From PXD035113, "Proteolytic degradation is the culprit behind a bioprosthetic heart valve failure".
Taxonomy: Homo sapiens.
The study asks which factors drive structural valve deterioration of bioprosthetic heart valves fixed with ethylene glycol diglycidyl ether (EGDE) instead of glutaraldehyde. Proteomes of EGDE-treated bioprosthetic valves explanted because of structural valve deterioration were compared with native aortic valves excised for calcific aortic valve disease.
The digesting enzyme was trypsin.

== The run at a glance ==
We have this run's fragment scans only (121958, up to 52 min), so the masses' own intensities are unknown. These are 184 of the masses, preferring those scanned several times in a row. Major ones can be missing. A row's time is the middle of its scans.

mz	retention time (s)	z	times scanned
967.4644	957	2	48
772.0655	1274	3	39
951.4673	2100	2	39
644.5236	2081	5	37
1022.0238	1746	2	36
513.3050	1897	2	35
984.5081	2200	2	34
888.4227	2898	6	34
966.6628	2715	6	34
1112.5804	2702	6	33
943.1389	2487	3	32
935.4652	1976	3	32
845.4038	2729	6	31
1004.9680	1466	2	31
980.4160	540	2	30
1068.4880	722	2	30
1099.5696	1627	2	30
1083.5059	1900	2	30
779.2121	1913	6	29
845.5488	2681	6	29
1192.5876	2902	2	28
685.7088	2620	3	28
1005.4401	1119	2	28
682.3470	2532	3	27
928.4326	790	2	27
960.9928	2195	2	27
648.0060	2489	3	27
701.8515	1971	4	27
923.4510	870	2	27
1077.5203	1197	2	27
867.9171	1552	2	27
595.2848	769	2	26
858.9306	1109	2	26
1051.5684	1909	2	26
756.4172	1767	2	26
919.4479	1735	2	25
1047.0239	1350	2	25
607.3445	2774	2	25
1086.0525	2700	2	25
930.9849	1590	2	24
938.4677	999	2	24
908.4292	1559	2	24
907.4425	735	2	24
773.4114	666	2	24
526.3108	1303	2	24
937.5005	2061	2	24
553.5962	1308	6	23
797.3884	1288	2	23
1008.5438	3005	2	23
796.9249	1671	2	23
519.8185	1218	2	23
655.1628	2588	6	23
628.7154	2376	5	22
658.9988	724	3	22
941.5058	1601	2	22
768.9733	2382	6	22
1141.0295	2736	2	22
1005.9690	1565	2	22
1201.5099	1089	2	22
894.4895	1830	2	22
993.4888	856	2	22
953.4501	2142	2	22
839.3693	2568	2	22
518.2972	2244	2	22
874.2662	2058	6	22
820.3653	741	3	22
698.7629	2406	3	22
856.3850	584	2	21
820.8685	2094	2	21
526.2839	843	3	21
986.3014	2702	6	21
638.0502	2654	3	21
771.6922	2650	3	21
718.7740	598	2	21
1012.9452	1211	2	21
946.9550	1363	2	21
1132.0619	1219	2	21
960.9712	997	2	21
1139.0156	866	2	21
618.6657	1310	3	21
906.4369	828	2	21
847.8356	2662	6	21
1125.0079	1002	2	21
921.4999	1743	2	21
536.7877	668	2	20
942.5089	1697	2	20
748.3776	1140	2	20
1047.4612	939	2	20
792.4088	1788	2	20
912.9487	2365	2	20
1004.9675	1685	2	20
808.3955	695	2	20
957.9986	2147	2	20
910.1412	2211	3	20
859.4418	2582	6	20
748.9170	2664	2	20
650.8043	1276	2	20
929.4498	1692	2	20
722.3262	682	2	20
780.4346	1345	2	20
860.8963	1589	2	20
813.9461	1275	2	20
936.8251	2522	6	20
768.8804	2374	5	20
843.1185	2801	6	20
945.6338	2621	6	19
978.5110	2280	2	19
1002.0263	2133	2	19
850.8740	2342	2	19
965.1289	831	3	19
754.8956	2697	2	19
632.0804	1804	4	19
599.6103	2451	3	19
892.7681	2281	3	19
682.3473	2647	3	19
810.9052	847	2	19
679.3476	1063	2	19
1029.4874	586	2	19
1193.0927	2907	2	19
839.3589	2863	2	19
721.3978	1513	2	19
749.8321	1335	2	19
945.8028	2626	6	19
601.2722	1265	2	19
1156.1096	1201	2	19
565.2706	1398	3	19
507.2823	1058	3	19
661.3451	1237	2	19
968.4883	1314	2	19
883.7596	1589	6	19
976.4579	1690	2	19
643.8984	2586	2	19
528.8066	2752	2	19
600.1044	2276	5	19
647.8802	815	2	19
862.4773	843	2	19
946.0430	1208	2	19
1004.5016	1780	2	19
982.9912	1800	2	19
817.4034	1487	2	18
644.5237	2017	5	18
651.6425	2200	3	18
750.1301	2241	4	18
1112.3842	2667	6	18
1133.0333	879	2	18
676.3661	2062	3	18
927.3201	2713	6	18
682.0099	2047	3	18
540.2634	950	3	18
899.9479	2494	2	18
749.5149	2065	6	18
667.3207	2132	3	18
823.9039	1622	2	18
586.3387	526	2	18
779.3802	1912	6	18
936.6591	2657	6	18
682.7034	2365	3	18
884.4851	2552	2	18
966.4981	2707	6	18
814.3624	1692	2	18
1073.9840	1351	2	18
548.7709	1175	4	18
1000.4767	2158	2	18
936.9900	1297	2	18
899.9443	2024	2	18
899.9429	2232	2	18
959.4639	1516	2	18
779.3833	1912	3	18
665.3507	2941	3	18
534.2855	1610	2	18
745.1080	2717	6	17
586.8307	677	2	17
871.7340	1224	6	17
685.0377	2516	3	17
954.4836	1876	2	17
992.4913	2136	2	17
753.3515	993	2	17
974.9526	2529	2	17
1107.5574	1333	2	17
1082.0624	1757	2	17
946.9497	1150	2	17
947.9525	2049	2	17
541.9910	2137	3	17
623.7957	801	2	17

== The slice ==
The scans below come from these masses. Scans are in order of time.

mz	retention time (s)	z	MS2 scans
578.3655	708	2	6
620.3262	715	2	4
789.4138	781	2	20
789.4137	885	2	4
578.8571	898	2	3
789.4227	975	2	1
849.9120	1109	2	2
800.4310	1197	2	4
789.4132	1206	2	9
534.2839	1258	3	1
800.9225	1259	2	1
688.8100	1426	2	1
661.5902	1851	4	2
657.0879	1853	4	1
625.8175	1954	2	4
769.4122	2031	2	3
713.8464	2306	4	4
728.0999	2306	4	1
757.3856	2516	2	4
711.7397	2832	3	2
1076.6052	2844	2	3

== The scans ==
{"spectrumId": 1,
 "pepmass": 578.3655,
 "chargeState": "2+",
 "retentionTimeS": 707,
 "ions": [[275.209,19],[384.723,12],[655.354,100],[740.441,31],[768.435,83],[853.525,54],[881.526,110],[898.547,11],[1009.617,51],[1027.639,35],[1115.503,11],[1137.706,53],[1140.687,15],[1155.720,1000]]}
Assignments: 275.21 = y2, 655.35 = b6, 768.44 = b7, 384.72 = b7²⁺, 881.53 = b8, 1009.62 = b9, 740.44 = a7, 853.53 = a8, 1155.72 = precursor
Shortlist:
1) RQGALELIKK, 0.90

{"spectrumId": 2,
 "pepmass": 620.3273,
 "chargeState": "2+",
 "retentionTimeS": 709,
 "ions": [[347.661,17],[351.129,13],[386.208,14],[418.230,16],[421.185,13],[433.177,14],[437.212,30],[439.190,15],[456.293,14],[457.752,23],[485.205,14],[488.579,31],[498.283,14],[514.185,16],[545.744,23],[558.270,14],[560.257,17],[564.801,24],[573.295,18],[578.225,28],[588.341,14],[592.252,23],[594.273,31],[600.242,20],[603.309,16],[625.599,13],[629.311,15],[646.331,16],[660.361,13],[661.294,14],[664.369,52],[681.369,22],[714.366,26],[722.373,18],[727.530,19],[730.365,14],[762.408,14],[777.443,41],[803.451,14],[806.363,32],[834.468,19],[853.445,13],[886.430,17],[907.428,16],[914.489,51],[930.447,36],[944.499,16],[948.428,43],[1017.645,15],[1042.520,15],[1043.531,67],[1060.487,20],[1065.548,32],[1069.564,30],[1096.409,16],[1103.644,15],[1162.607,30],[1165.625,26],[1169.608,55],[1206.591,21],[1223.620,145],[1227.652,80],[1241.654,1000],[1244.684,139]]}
Assignments: no ion series assigned
Shortlist: no confident match

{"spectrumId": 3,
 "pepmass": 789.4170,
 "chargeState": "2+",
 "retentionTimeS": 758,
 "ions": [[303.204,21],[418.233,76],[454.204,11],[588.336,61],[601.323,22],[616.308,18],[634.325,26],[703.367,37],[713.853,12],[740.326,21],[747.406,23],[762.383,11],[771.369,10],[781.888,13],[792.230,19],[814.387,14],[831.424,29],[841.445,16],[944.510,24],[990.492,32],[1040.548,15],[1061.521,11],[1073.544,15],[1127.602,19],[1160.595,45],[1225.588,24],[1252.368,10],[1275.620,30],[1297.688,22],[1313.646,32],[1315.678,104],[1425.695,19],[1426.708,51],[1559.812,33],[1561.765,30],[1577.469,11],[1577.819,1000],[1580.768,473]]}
Assignments: 634.33 = y6, 747.41 = y7, 831.42 = b8, 944.51 = b9, 616.31 = y6-H2O, 1577.82 = precursor
Shortlist:
1) IN[Deamidated]FVGGNKLQSTGNK, 0.15
2) INFVGGN[Deamidated]KLQSTGNK, 0.10
Same sequence; the site is what is uncertain.

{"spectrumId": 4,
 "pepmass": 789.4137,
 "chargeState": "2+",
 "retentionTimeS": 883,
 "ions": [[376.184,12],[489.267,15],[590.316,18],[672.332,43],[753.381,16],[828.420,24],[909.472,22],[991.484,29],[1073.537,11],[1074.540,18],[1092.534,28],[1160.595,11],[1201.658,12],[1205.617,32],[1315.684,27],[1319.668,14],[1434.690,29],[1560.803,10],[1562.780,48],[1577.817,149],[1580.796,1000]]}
Assignments: 376.18 = b3
Shortlist:
1) IN[Deamidated]FVGGNKLQSTGNK, 0.25
2) SNRKGEVGFLAEDR, 0.20

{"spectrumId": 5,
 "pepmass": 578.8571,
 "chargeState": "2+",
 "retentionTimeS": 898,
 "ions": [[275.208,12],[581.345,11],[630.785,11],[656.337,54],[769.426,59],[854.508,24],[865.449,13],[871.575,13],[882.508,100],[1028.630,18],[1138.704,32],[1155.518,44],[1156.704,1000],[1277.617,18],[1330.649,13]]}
Against scan 1, this peptide measures about 0.98 Da heavier. The peaks in common include scan 1's y2. Moved by the same mass: scan 1's b6 to 656.34, b7 to 769.43, b8 to 882.51.
Assignments: 275.21 = y2, 871.58 = y8, 656.34 = b6, 769.43 = b7, 882.51 = b8, 854.51 = a8, 1156.70 = precursor
Shortlist:
1) RQ[Deamidated]GALELIKK, 0.90

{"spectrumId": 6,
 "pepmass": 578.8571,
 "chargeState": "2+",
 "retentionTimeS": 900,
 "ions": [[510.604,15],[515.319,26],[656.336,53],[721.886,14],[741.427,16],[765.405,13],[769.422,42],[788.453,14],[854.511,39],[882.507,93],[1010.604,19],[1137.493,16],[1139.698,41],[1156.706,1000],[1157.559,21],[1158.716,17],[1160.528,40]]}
Same precursor as scan 5 and at about the same time. Shared peaks include that scan's b6, b7 and b8.
Assignments: 656.34 = b6, 769.42 = b7, 882.51 = b8, 1010.60 = b9, 741.43 = a7, 854.51 = a8, 1156.71 = precursor
Shortlist:
1) RQ[Deamidated]GALELIKK, 0.80

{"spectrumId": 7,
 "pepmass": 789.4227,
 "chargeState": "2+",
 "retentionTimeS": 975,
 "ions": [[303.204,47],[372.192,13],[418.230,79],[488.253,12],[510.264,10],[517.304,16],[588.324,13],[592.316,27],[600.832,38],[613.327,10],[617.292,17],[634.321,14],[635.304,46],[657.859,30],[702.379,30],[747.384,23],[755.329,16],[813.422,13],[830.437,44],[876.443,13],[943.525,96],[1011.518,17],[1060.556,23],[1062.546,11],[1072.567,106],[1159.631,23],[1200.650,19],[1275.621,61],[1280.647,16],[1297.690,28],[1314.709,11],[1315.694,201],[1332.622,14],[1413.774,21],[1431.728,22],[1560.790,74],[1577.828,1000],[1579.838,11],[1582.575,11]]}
Assignments: 635.30 = y6, 588.32 = b6, 830.44 = b8, 943.53 = b9, 1072.57 = b10, 1159.63 = b11, 1431.73 = b14, 488.25 = y5-H2O, 617.29 = y6-H2O, 813.42 = b8-NH3, 1577.83 = precursor
Shortlist:
1) INFVGGNKLQ[Deamidated]STGNK, 0.45
2) INFVGGN[Deamidated]KLQSTGNK, 0.05
Same sequence; the site is what is uncertain.

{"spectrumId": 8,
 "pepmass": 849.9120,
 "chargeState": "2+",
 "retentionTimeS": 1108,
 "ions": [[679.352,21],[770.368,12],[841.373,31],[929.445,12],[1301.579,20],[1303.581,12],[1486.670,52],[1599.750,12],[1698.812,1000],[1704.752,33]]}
Assignments: 679.35 = y6, 929.45 = y8, 1301.58 = y11, 1486.67 = y13, 1599.75 = y14, 770.37 = b7, 1698.81 = precursor
Shortlist:
1) VLGQEQDSYGGKFDR, 0.90

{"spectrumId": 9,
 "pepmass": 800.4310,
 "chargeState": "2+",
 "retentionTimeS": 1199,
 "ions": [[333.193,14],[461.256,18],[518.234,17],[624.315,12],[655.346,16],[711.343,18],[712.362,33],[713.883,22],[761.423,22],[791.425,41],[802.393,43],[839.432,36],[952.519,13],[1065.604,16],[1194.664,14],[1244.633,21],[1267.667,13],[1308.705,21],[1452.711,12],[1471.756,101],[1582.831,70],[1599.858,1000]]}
Assignments: 333.19 = y2, 461.26 = y3, 624.32 = y4, 711.34 = y5, 839.43 = y6, 952.52 = y7, 1065.60 = y8, 1194.66 = y9, 1308.71 = y10, 1471.76 = y11, 761.42 = b6, 1267.67 = b10, 518.23 = b4-NH3, 791.43 = precursor-H2O²⁺, 1599.86 = precursor
Shortlist:
1) KYNELLKSYQWK, 0.99

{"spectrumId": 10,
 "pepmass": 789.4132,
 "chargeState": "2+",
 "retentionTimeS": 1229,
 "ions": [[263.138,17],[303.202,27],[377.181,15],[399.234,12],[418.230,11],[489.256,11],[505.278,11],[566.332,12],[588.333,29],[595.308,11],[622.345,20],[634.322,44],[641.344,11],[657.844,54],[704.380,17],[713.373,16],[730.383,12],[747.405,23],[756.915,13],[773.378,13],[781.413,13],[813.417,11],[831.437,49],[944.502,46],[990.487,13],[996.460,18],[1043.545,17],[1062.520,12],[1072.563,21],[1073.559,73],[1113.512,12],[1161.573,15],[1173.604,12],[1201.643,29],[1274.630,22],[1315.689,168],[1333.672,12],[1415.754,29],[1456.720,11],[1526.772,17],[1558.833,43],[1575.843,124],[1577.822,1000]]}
Assignments: 634.32 = y6, 747.41 = y7, 399.23 = b3, 1315.69 = b12, 730.38 = y7-NH3, 1161.57 = y11-NH3
Shortlist:
1) RIEISC[Carbamidomethyl]ALATEASR with an M+1 precursor, 0.30
2) IN[Deamidated]FVGGNKLQSTGNK, 0.05
3) INFVGGN[Deamidated]KLQSTGNK, 0.05

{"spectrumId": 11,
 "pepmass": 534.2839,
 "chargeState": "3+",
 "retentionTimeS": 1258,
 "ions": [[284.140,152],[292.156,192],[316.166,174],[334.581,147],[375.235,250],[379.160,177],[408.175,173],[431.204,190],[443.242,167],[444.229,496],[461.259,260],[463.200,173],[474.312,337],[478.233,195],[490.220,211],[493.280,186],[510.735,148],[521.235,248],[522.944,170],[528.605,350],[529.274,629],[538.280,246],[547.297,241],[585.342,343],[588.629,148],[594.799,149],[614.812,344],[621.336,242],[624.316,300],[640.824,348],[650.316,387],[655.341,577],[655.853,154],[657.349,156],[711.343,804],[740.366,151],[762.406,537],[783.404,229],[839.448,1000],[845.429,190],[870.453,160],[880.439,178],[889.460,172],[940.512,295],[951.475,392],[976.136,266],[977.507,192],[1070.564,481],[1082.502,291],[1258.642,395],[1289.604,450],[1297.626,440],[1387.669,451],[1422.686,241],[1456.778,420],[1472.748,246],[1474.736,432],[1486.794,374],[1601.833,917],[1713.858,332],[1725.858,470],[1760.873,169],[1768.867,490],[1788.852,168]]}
Compared with scan 9, the neutral mass is about 0.98 Da heavier. The peaks in common include scan 9's y3, y4, y5 and y6. Shifted by that mass: scan 9's b6 to 762.41, y11 to 1472.75.
Assignments: 461.26 = y3, 624.32 = y4, 711.34 = y5, 839.45 = y6, 655.34 = y10²⁺, 1472.75 = y11, 762.41 = b6, 316.17 = y2-NH3, 443.24 = y3-H2O, 444.23 = y3-NH3, 528.61 = precursor-NH3³⁺, 379.16 = SYQ internal
Shortlist:
1) KYN[Deamidated]ELLKSYQWK, 0.95

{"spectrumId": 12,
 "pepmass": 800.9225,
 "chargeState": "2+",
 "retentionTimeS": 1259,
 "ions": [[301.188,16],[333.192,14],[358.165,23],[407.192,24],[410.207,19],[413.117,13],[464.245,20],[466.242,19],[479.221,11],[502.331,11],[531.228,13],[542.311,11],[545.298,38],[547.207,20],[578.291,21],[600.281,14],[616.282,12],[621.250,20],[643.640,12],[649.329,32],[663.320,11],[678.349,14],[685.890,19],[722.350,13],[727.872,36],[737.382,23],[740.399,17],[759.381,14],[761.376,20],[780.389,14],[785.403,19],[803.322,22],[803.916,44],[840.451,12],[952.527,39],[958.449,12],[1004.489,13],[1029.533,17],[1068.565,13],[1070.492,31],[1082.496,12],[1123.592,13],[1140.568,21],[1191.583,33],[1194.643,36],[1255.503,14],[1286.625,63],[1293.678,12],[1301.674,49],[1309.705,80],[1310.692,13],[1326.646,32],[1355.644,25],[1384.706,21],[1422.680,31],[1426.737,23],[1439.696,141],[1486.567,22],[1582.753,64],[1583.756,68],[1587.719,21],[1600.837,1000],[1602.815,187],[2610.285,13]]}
Assignments: no ion series assigned
Shortlist: none found

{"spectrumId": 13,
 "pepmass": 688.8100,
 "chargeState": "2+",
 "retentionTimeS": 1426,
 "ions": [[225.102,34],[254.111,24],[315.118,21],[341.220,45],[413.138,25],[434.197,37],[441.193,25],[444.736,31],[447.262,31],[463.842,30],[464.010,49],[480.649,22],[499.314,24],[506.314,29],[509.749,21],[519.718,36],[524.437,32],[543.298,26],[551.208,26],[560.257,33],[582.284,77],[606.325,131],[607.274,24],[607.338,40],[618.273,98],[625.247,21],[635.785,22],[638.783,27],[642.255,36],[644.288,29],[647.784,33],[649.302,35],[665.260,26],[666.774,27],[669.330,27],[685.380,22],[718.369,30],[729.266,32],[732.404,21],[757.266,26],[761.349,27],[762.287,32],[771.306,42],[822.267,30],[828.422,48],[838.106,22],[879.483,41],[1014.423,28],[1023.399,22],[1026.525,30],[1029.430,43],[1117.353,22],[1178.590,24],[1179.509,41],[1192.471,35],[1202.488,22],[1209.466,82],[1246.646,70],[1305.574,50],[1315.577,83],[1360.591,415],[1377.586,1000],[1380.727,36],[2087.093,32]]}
Assignments: 606.33 = y6, 560.26 = y10²⁺, 1305.57 = y12, 642.26 = b6, 771.31 = b7, 644.29 = y12-H2O²⁺
Shortlist:
1) AADDT[Dehydrated]WEPFASGK, 0.15
2) AADD[Dehydrated]TWEPFASGK, 0.10
3) AADDTWE[Dehydrated]PFASGK, 0.05
Same sequence; the site is what is uncertain.

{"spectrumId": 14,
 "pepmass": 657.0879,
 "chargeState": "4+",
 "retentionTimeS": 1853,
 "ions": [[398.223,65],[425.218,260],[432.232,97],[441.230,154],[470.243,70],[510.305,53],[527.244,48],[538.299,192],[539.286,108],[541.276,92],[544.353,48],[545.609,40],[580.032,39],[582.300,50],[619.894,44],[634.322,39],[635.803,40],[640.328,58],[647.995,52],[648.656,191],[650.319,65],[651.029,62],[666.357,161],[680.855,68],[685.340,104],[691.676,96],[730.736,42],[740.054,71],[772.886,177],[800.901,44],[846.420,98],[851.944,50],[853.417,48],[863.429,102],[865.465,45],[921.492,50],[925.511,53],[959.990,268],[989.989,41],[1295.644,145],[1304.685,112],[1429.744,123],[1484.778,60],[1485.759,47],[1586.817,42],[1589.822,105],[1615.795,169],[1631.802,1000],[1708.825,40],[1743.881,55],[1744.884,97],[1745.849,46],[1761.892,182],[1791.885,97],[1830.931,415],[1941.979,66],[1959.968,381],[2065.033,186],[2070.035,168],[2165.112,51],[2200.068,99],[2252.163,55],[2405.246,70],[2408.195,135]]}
Assignments: 1429.74 = y13, 772.89 = y14²⁺, 1631.80 = y15, 1744.88 = y16, 582.30 = y16³⁺, 1941.98 = y18, 648.00 = y18³⁺, 2070.04 = y19, 2408.20 = b22, 2165.11 = y20-H2O, 425.22 = b4-H2O, 538.30 = b5-H2O, 539.29 = b5-NH3, 666.36 = b6-H2O, 863.43 = b8-H2O
Shortlist:
1) QISNLQQS[Dehydrated]ISDAEQRGENALKDAK, 0.35

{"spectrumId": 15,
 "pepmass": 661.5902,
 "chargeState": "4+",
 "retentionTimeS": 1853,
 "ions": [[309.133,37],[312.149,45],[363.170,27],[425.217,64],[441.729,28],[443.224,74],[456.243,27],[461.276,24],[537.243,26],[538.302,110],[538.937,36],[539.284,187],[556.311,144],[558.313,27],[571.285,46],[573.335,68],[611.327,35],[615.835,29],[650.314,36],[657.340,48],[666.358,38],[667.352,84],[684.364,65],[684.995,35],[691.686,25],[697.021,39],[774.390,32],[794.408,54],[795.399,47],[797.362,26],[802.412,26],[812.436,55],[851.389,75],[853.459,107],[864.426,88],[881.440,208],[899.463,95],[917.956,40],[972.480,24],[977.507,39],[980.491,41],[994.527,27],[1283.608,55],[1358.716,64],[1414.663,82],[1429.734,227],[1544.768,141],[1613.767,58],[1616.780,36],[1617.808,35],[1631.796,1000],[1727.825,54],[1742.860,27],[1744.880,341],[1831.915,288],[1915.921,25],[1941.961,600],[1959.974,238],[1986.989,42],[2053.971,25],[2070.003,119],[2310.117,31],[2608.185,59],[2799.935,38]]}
Assignments: 461.28 = y4, 1358.72 = y12, 1429.73 = y13, 1544.77 = y14, 1631.80 = y15, 1744.88 = y16, 1831.92 = y17, 1959.97 = y18, 980.49 = y18²⁺, 443.22 = b4, 556.31 = b5, 684.36 = b6, 812.44 = b7, 899.46 = b8, 1414.66 = b13, 2070.00 = b19, 1613.77 = y15-H2O, 1727.83 = y16-NH3, 864.43 = y16-NH3²⁺, 1941.96 = y18-H2O, 425.22 = b4-H2O, 538.30 = b5-H2O, 539.28 = b5-NH3, 666.36 = b6-H2O, 667.35 = b6-NH3, 794.41 = b7-H2O, 795.40 = b7-NH3, 881.44 = b8-H2O, 994.53 = b9-H2O, 657.34 = precursor-NH3⁴⁺
Shortlist:
1) QISNLQQSISDAEQRGENALKDAK, 0.99

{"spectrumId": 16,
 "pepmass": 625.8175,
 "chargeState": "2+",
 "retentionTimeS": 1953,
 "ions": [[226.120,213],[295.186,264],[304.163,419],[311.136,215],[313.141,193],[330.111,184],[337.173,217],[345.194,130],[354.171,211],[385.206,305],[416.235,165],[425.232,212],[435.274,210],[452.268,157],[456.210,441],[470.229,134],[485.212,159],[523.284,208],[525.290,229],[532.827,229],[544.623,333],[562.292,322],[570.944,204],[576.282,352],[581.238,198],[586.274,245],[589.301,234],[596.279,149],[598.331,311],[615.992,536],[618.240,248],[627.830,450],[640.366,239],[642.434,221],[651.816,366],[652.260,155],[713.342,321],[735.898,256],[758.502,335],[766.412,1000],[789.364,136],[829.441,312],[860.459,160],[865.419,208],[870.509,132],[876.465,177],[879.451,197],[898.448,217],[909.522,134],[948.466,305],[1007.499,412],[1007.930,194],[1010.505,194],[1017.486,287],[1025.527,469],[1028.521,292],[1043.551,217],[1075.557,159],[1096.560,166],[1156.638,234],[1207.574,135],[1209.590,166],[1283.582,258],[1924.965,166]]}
Assignments: 766.41 = y6, 1025.53 = y8, 1096.56 = y9, 226.12 = b3, 354.17 = b4, 485.21 = b5, 879.45 = y7-H2O, 1007.50 = y8-H2O
Shortlist:
1) AT[Dehydrated]AQMLEVMFK, 0.25

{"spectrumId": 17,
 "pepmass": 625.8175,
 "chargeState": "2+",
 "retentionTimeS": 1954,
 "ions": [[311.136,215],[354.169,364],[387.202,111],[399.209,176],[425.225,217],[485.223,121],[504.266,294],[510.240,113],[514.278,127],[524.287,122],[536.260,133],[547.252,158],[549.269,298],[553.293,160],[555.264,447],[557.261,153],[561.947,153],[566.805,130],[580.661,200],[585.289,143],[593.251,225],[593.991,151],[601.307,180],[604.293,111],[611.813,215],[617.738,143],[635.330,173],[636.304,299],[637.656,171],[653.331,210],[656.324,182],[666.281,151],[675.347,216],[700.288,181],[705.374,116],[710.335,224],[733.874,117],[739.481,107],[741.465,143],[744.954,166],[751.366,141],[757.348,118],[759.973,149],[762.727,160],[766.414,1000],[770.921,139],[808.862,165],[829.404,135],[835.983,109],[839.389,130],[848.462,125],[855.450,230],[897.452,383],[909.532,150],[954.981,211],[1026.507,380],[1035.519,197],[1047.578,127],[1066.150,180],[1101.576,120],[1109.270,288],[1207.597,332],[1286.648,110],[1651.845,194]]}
Assignments: 425.23 = y3, 524.29 = y4, 653.33 = y5, 766.41 = y6, 897.45 = y7, 485.22 = b5, 635.33 = y5-H2O, 636.30 = y5-NH3
Shortlist:
1) AT[Dehydrated]AQMLEVMFK, 0.85

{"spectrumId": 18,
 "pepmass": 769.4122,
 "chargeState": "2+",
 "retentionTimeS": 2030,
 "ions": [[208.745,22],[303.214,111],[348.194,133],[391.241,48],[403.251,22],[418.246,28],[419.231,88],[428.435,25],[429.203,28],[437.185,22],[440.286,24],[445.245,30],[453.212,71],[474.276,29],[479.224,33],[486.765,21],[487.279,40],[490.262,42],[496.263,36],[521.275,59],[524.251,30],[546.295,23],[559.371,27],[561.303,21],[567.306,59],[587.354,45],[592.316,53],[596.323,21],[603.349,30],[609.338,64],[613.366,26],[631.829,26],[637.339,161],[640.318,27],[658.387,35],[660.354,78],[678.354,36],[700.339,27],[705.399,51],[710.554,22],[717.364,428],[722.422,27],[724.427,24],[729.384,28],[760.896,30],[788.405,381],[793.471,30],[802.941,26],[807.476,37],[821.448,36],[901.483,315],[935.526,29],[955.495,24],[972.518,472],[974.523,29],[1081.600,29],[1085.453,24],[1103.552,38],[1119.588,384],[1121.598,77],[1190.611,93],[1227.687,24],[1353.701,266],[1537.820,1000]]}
Assignments: 303.21 = y2, 418.25 = y3, 546.30 = y4, 660.35 = y5, 717.36 = y6, 788.41 = y7, 901.48 = y8, 972.52 = y9, 486.77 = y9²⁺, 1119.59 = y10, 1190.61 = y11, 1353.70 = y12, 348.19 = b3, 419.23 = b4, 637.34 = b6, 821.45 = b8, 700.34 = y6-NH3, 955.50 = y9-NH3, 974.52 = b10-H2O, 1103.55 = b11-NH3, 609.34 = a6, 760.90 = precursor-NH3²⁺, 1537.82 = precursor, 453.21 = AYAF internal
Shortlist:
1) LAYAFALAGNQDKR, 0.99

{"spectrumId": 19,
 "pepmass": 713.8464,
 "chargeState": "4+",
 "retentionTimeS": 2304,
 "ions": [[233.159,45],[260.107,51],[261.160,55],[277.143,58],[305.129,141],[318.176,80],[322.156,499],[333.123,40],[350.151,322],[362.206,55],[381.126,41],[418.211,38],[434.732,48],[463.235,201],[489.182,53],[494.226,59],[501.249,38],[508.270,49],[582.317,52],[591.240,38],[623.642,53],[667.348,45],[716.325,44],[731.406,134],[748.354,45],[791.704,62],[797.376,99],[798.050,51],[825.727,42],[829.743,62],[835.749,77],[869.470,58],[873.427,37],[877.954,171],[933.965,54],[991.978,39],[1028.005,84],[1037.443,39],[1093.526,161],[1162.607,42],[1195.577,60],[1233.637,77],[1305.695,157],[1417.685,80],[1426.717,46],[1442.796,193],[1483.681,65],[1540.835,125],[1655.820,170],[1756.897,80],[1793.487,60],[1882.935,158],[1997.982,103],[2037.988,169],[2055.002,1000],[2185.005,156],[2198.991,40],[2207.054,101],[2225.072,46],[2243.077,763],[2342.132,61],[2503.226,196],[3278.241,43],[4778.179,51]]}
Assignments: 261.16 = y2, 362.21 = y3, 731.41 = y7, 434.73 = y8²⁺, 508.27 = y9²⁺, 1162.61 = y10, 1233.64 = y11, 1655.82 = y15, 877.95 = y16²⁺, 1997.98 = y18, 2055.00 = y19, 1028.01 = y19²⁺, 1093.53 = y20²⁺, 2243.08 = y21, 748.35 = y21³⁺, 1195.58 = y22²⁺, 797.38 = y22³⁺, 2503.23 = y23, 350.15 = b2, 463.24 = b3, 933.97 = y17-NH3²⁺, 2037.99 = y19-NH3, 2225.07 = y21-H2O, 322.16 = a2
Shortlist:
1) WYLFGMGNEVDVHAAFFHGQALTNK, 0.99

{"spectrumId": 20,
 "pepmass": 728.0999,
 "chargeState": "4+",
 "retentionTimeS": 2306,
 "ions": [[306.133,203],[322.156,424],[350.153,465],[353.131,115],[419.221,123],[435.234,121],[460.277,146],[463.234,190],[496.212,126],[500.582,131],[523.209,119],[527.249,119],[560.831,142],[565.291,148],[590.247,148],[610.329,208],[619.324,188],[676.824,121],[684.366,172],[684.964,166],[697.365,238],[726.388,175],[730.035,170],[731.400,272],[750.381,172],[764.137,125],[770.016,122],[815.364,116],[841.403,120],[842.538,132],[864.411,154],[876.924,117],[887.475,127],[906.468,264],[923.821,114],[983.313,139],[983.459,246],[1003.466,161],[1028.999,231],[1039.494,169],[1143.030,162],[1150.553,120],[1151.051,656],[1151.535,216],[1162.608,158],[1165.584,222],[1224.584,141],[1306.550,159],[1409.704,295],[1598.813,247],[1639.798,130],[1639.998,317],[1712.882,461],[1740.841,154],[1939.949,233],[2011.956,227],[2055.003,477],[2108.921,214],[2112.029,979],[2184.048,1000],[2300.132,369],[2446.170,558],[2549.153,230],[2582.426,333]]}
Assignments: 731.40 = y7, 1162.61 = y10, 1712.88 = y15, 906.47 = y16²⁺, 2055.00 = y18, 2112.03 = y19, 2300.13 = y21, 1150.55 = y21²⁺, 350.15 = b2, 463.23 = b3, 322.16 = a2, 435.23 = a3
Shortlist:
1) WYLFGMGNEVDVH[Carbamidomethyl]AAFFHGQALTNK, 0.25
2) WYLFGMGNEVD[Carbamidomethyl]VHAAFFHGQALTNK, 0.10
Same sequence; the site is what is uncertain.

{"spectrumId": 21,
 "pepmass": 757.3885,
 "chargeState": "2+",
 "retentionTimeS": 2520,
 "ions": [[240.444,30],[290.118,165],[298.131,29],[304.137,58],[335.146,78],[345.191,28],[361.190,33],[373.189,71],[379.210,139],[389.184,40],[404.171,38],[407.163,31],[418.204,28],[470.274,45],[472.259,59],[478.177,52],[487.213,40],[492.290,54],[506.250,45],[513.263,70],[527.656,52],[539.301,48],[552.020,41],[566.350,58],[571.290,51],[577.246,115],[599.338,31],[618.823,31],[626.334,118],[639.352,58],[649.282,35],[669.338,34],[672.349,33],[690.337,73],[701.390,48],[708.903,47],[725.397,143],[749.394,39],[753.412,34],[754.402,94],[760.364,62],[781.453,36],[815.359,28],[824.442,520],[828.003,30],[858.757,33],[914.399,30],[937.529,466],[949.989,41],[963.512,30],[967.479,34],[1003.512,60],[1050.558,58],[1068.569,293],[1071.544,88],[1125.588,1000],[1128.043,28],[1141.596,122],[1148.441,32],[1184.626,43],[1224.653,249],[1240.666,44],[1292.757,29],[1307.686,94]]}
Assignments: 379.21 = y3, 492.29 = y4, 639.35 = y5, 753.41 = y6, 824.44 = y7, 937.53 = y8, 1068.57 = y9, 1125.59 = y10, 1224.65 = y11, 290.12 = b3, 389.18 = b4, 577.25 = b6, 690.34 = b7, 1307.69 = y12-CH4SO, 626.33 = b7-CH4SO, 361.19 = a4, 373.19 = GMLA internal
Shortlist:
1) AAM[Oxidation]VGMLANFLGFR, 0.99

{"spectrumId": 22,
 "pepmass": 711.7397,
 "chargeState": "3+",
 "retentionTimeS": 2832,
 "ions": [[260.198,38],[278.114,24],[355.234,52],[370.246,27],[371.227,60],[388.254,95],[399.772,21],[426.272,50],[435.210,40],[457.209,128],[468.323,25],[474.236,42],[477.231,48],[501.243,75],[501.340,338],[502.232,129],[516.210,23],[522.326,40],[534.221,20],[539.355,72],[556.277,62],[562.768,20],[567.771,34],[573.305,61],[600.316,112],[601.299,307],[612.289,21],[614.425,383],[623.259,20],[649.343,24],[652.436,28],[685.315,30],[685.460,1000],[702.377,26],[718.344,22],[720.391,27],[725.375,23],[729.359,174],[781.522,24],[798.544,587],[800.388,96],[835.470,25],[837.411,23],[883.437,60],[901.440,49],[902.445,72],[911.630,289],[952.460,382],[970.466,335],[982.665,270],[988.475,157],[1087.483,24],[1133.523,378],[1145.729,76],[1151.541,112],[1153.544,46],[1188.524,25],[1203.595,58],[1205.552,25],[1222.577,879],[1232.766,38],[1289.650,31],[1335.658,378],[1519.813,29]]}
Assignments: 260.20 = y2, 388.25 = y3, 501.34 = y4, 614.43 = y5, 685.46 = y6, 798.54 = y7, 399.77 = y7²⁺, 911.63 = y8, 982.67 = y9, 1145.73 = y10, 1232.77 = y11, 901.44 = b8, 988.48 = b9, 1151.54 = b10, 1222.58 = b11, 1335.66 = b12, 370.25 = y3-H2O, 371.23 = y3-NH3, 781.52 = y7-NH3, 501.24 = b4-H2O, 502.23 = b4-NH3, 600.32 = b5-H2O, 601.30 = b5-NH3, 729.36 = b6-H2O, 800.39 = b7-H2O, 883.44 = b8-H2O, 970.47 = b9-H2O, 1133.52 = b10-H2O, 1205.55 = b11-NH3, 278.11 = YN internal, 355.23 = LLQ internal, 426.27 = ALLQ internal
Shortlist:
1) QLYNVEAT[Dehydrated]SYALLALLQLK, 0.50
2) QLYNVE[Dehydrated]ATSYALLALLQLK, 0.40
Same sequence; the site is what is uncertain.

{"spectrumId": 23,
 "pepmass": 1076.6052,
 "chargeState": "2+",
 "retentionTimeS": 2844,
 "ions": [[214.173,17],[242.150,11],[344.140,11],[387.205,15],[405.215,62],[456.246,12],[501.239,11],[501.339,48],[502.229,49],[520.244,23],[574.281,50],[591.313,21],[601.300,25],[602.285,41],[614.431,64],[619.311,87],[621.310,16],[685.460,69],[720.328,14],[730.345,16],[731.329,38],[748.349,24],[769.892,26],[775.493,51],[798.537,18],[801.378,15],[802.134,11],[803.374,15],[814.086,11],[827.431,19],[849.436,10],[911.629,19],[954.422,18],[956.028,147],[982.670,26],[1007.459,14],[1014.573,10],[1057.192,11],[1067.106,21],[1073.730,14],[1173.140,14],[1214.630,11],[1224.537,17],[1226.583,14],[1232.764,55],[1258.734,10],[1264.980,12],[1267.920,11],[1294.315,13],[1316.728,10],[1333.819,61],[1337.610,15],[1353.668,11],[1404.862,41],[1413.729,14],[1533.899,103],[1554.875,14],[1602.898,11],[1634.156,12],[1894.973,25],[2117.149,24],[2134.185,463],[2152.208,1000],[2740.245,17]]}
Assignments: 501.34 = y4, 614.43 = y5, 685.46 = y6, 798.54 = y7, 911.63 = y8, 982.67 = y9, 1232.76 = y11, 1333.82 = y12, 1404.86 = y13, 1533.90 = y14, 956.03 = y17²⁺, 242.15 = b2, 405.22 = b3, 520.24 = b4, 619.31 = b5, 748.35 = b6, 1007.46 = b9, 387.21 = b3-H2O, 502.23 = b4-H2O, 601.30 = b5-H2O, 602.29 = b5-NH3, 730.35 = b6-H2O, 731.33 = b6-NH3, 801.38 = b7-H2O, 1224.54 = b11-NH3, 1337.61 = b12-NH3, 591.31 = a5, 2152.21 = precursor
Shortlist:
1) QLYN[Deamidated]VEATSYALLALLQLK, 0.98

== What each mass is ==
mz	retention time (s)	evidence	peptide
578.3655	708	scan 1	RQGALELIKK
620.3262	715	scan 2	unlabelled
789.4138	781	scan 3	IN[Deamidated]FVGGNKLQSTGNK (only a guess)
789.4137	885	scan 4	IN[Deamidated]FVGGNKLQSTGNK (only a guess)
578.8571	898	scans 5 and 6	RQ[Deamidated]GALELIKK
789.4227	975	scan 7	INFVGGNKLQ[Deamidated]STGNK (only a guess)
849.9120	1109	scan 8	VLGQEQDSYGGKFDR
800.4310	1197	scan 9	KYNELLKSYQWK
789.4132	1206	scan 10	RIEISC[Carbamidomethyl]ALATEASR with an M+1 precursor (only a guess)
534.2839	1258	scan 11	KYN[Deamidated]ELLKSYQWK
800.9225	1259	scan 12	unlabelled
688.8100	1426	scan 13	AADDT[Dehydrated]WEPFASGK (only a guess)
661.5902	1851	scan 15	QISNLQQSISDAEQRGENALKDAK
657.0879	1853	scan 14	QISNLQQS[Dehydrated]ISDAEQRGENALKDAK (only a guess)
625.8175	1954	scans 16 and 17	AT[Dehydrated]AQMLEVMFK
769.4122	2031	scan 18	LAYAFALAGNQDKR
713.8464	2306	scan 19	WYLFGMGNEVDVHAAFFHGQALTNK
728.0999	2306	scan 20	WYLFGMGNEVDVH[Carbamidomethyl]AAFFHGQALTNK (only a guess)
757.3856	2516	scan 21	AAM[Oxidation]VGMLANFLGFR
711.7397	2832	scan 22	QLYNVEAT[Dehydrated]SYALLALLQLK (site uncertain)
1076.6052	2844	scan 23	QLYN[Deamidated]VEATSYALLALLQLK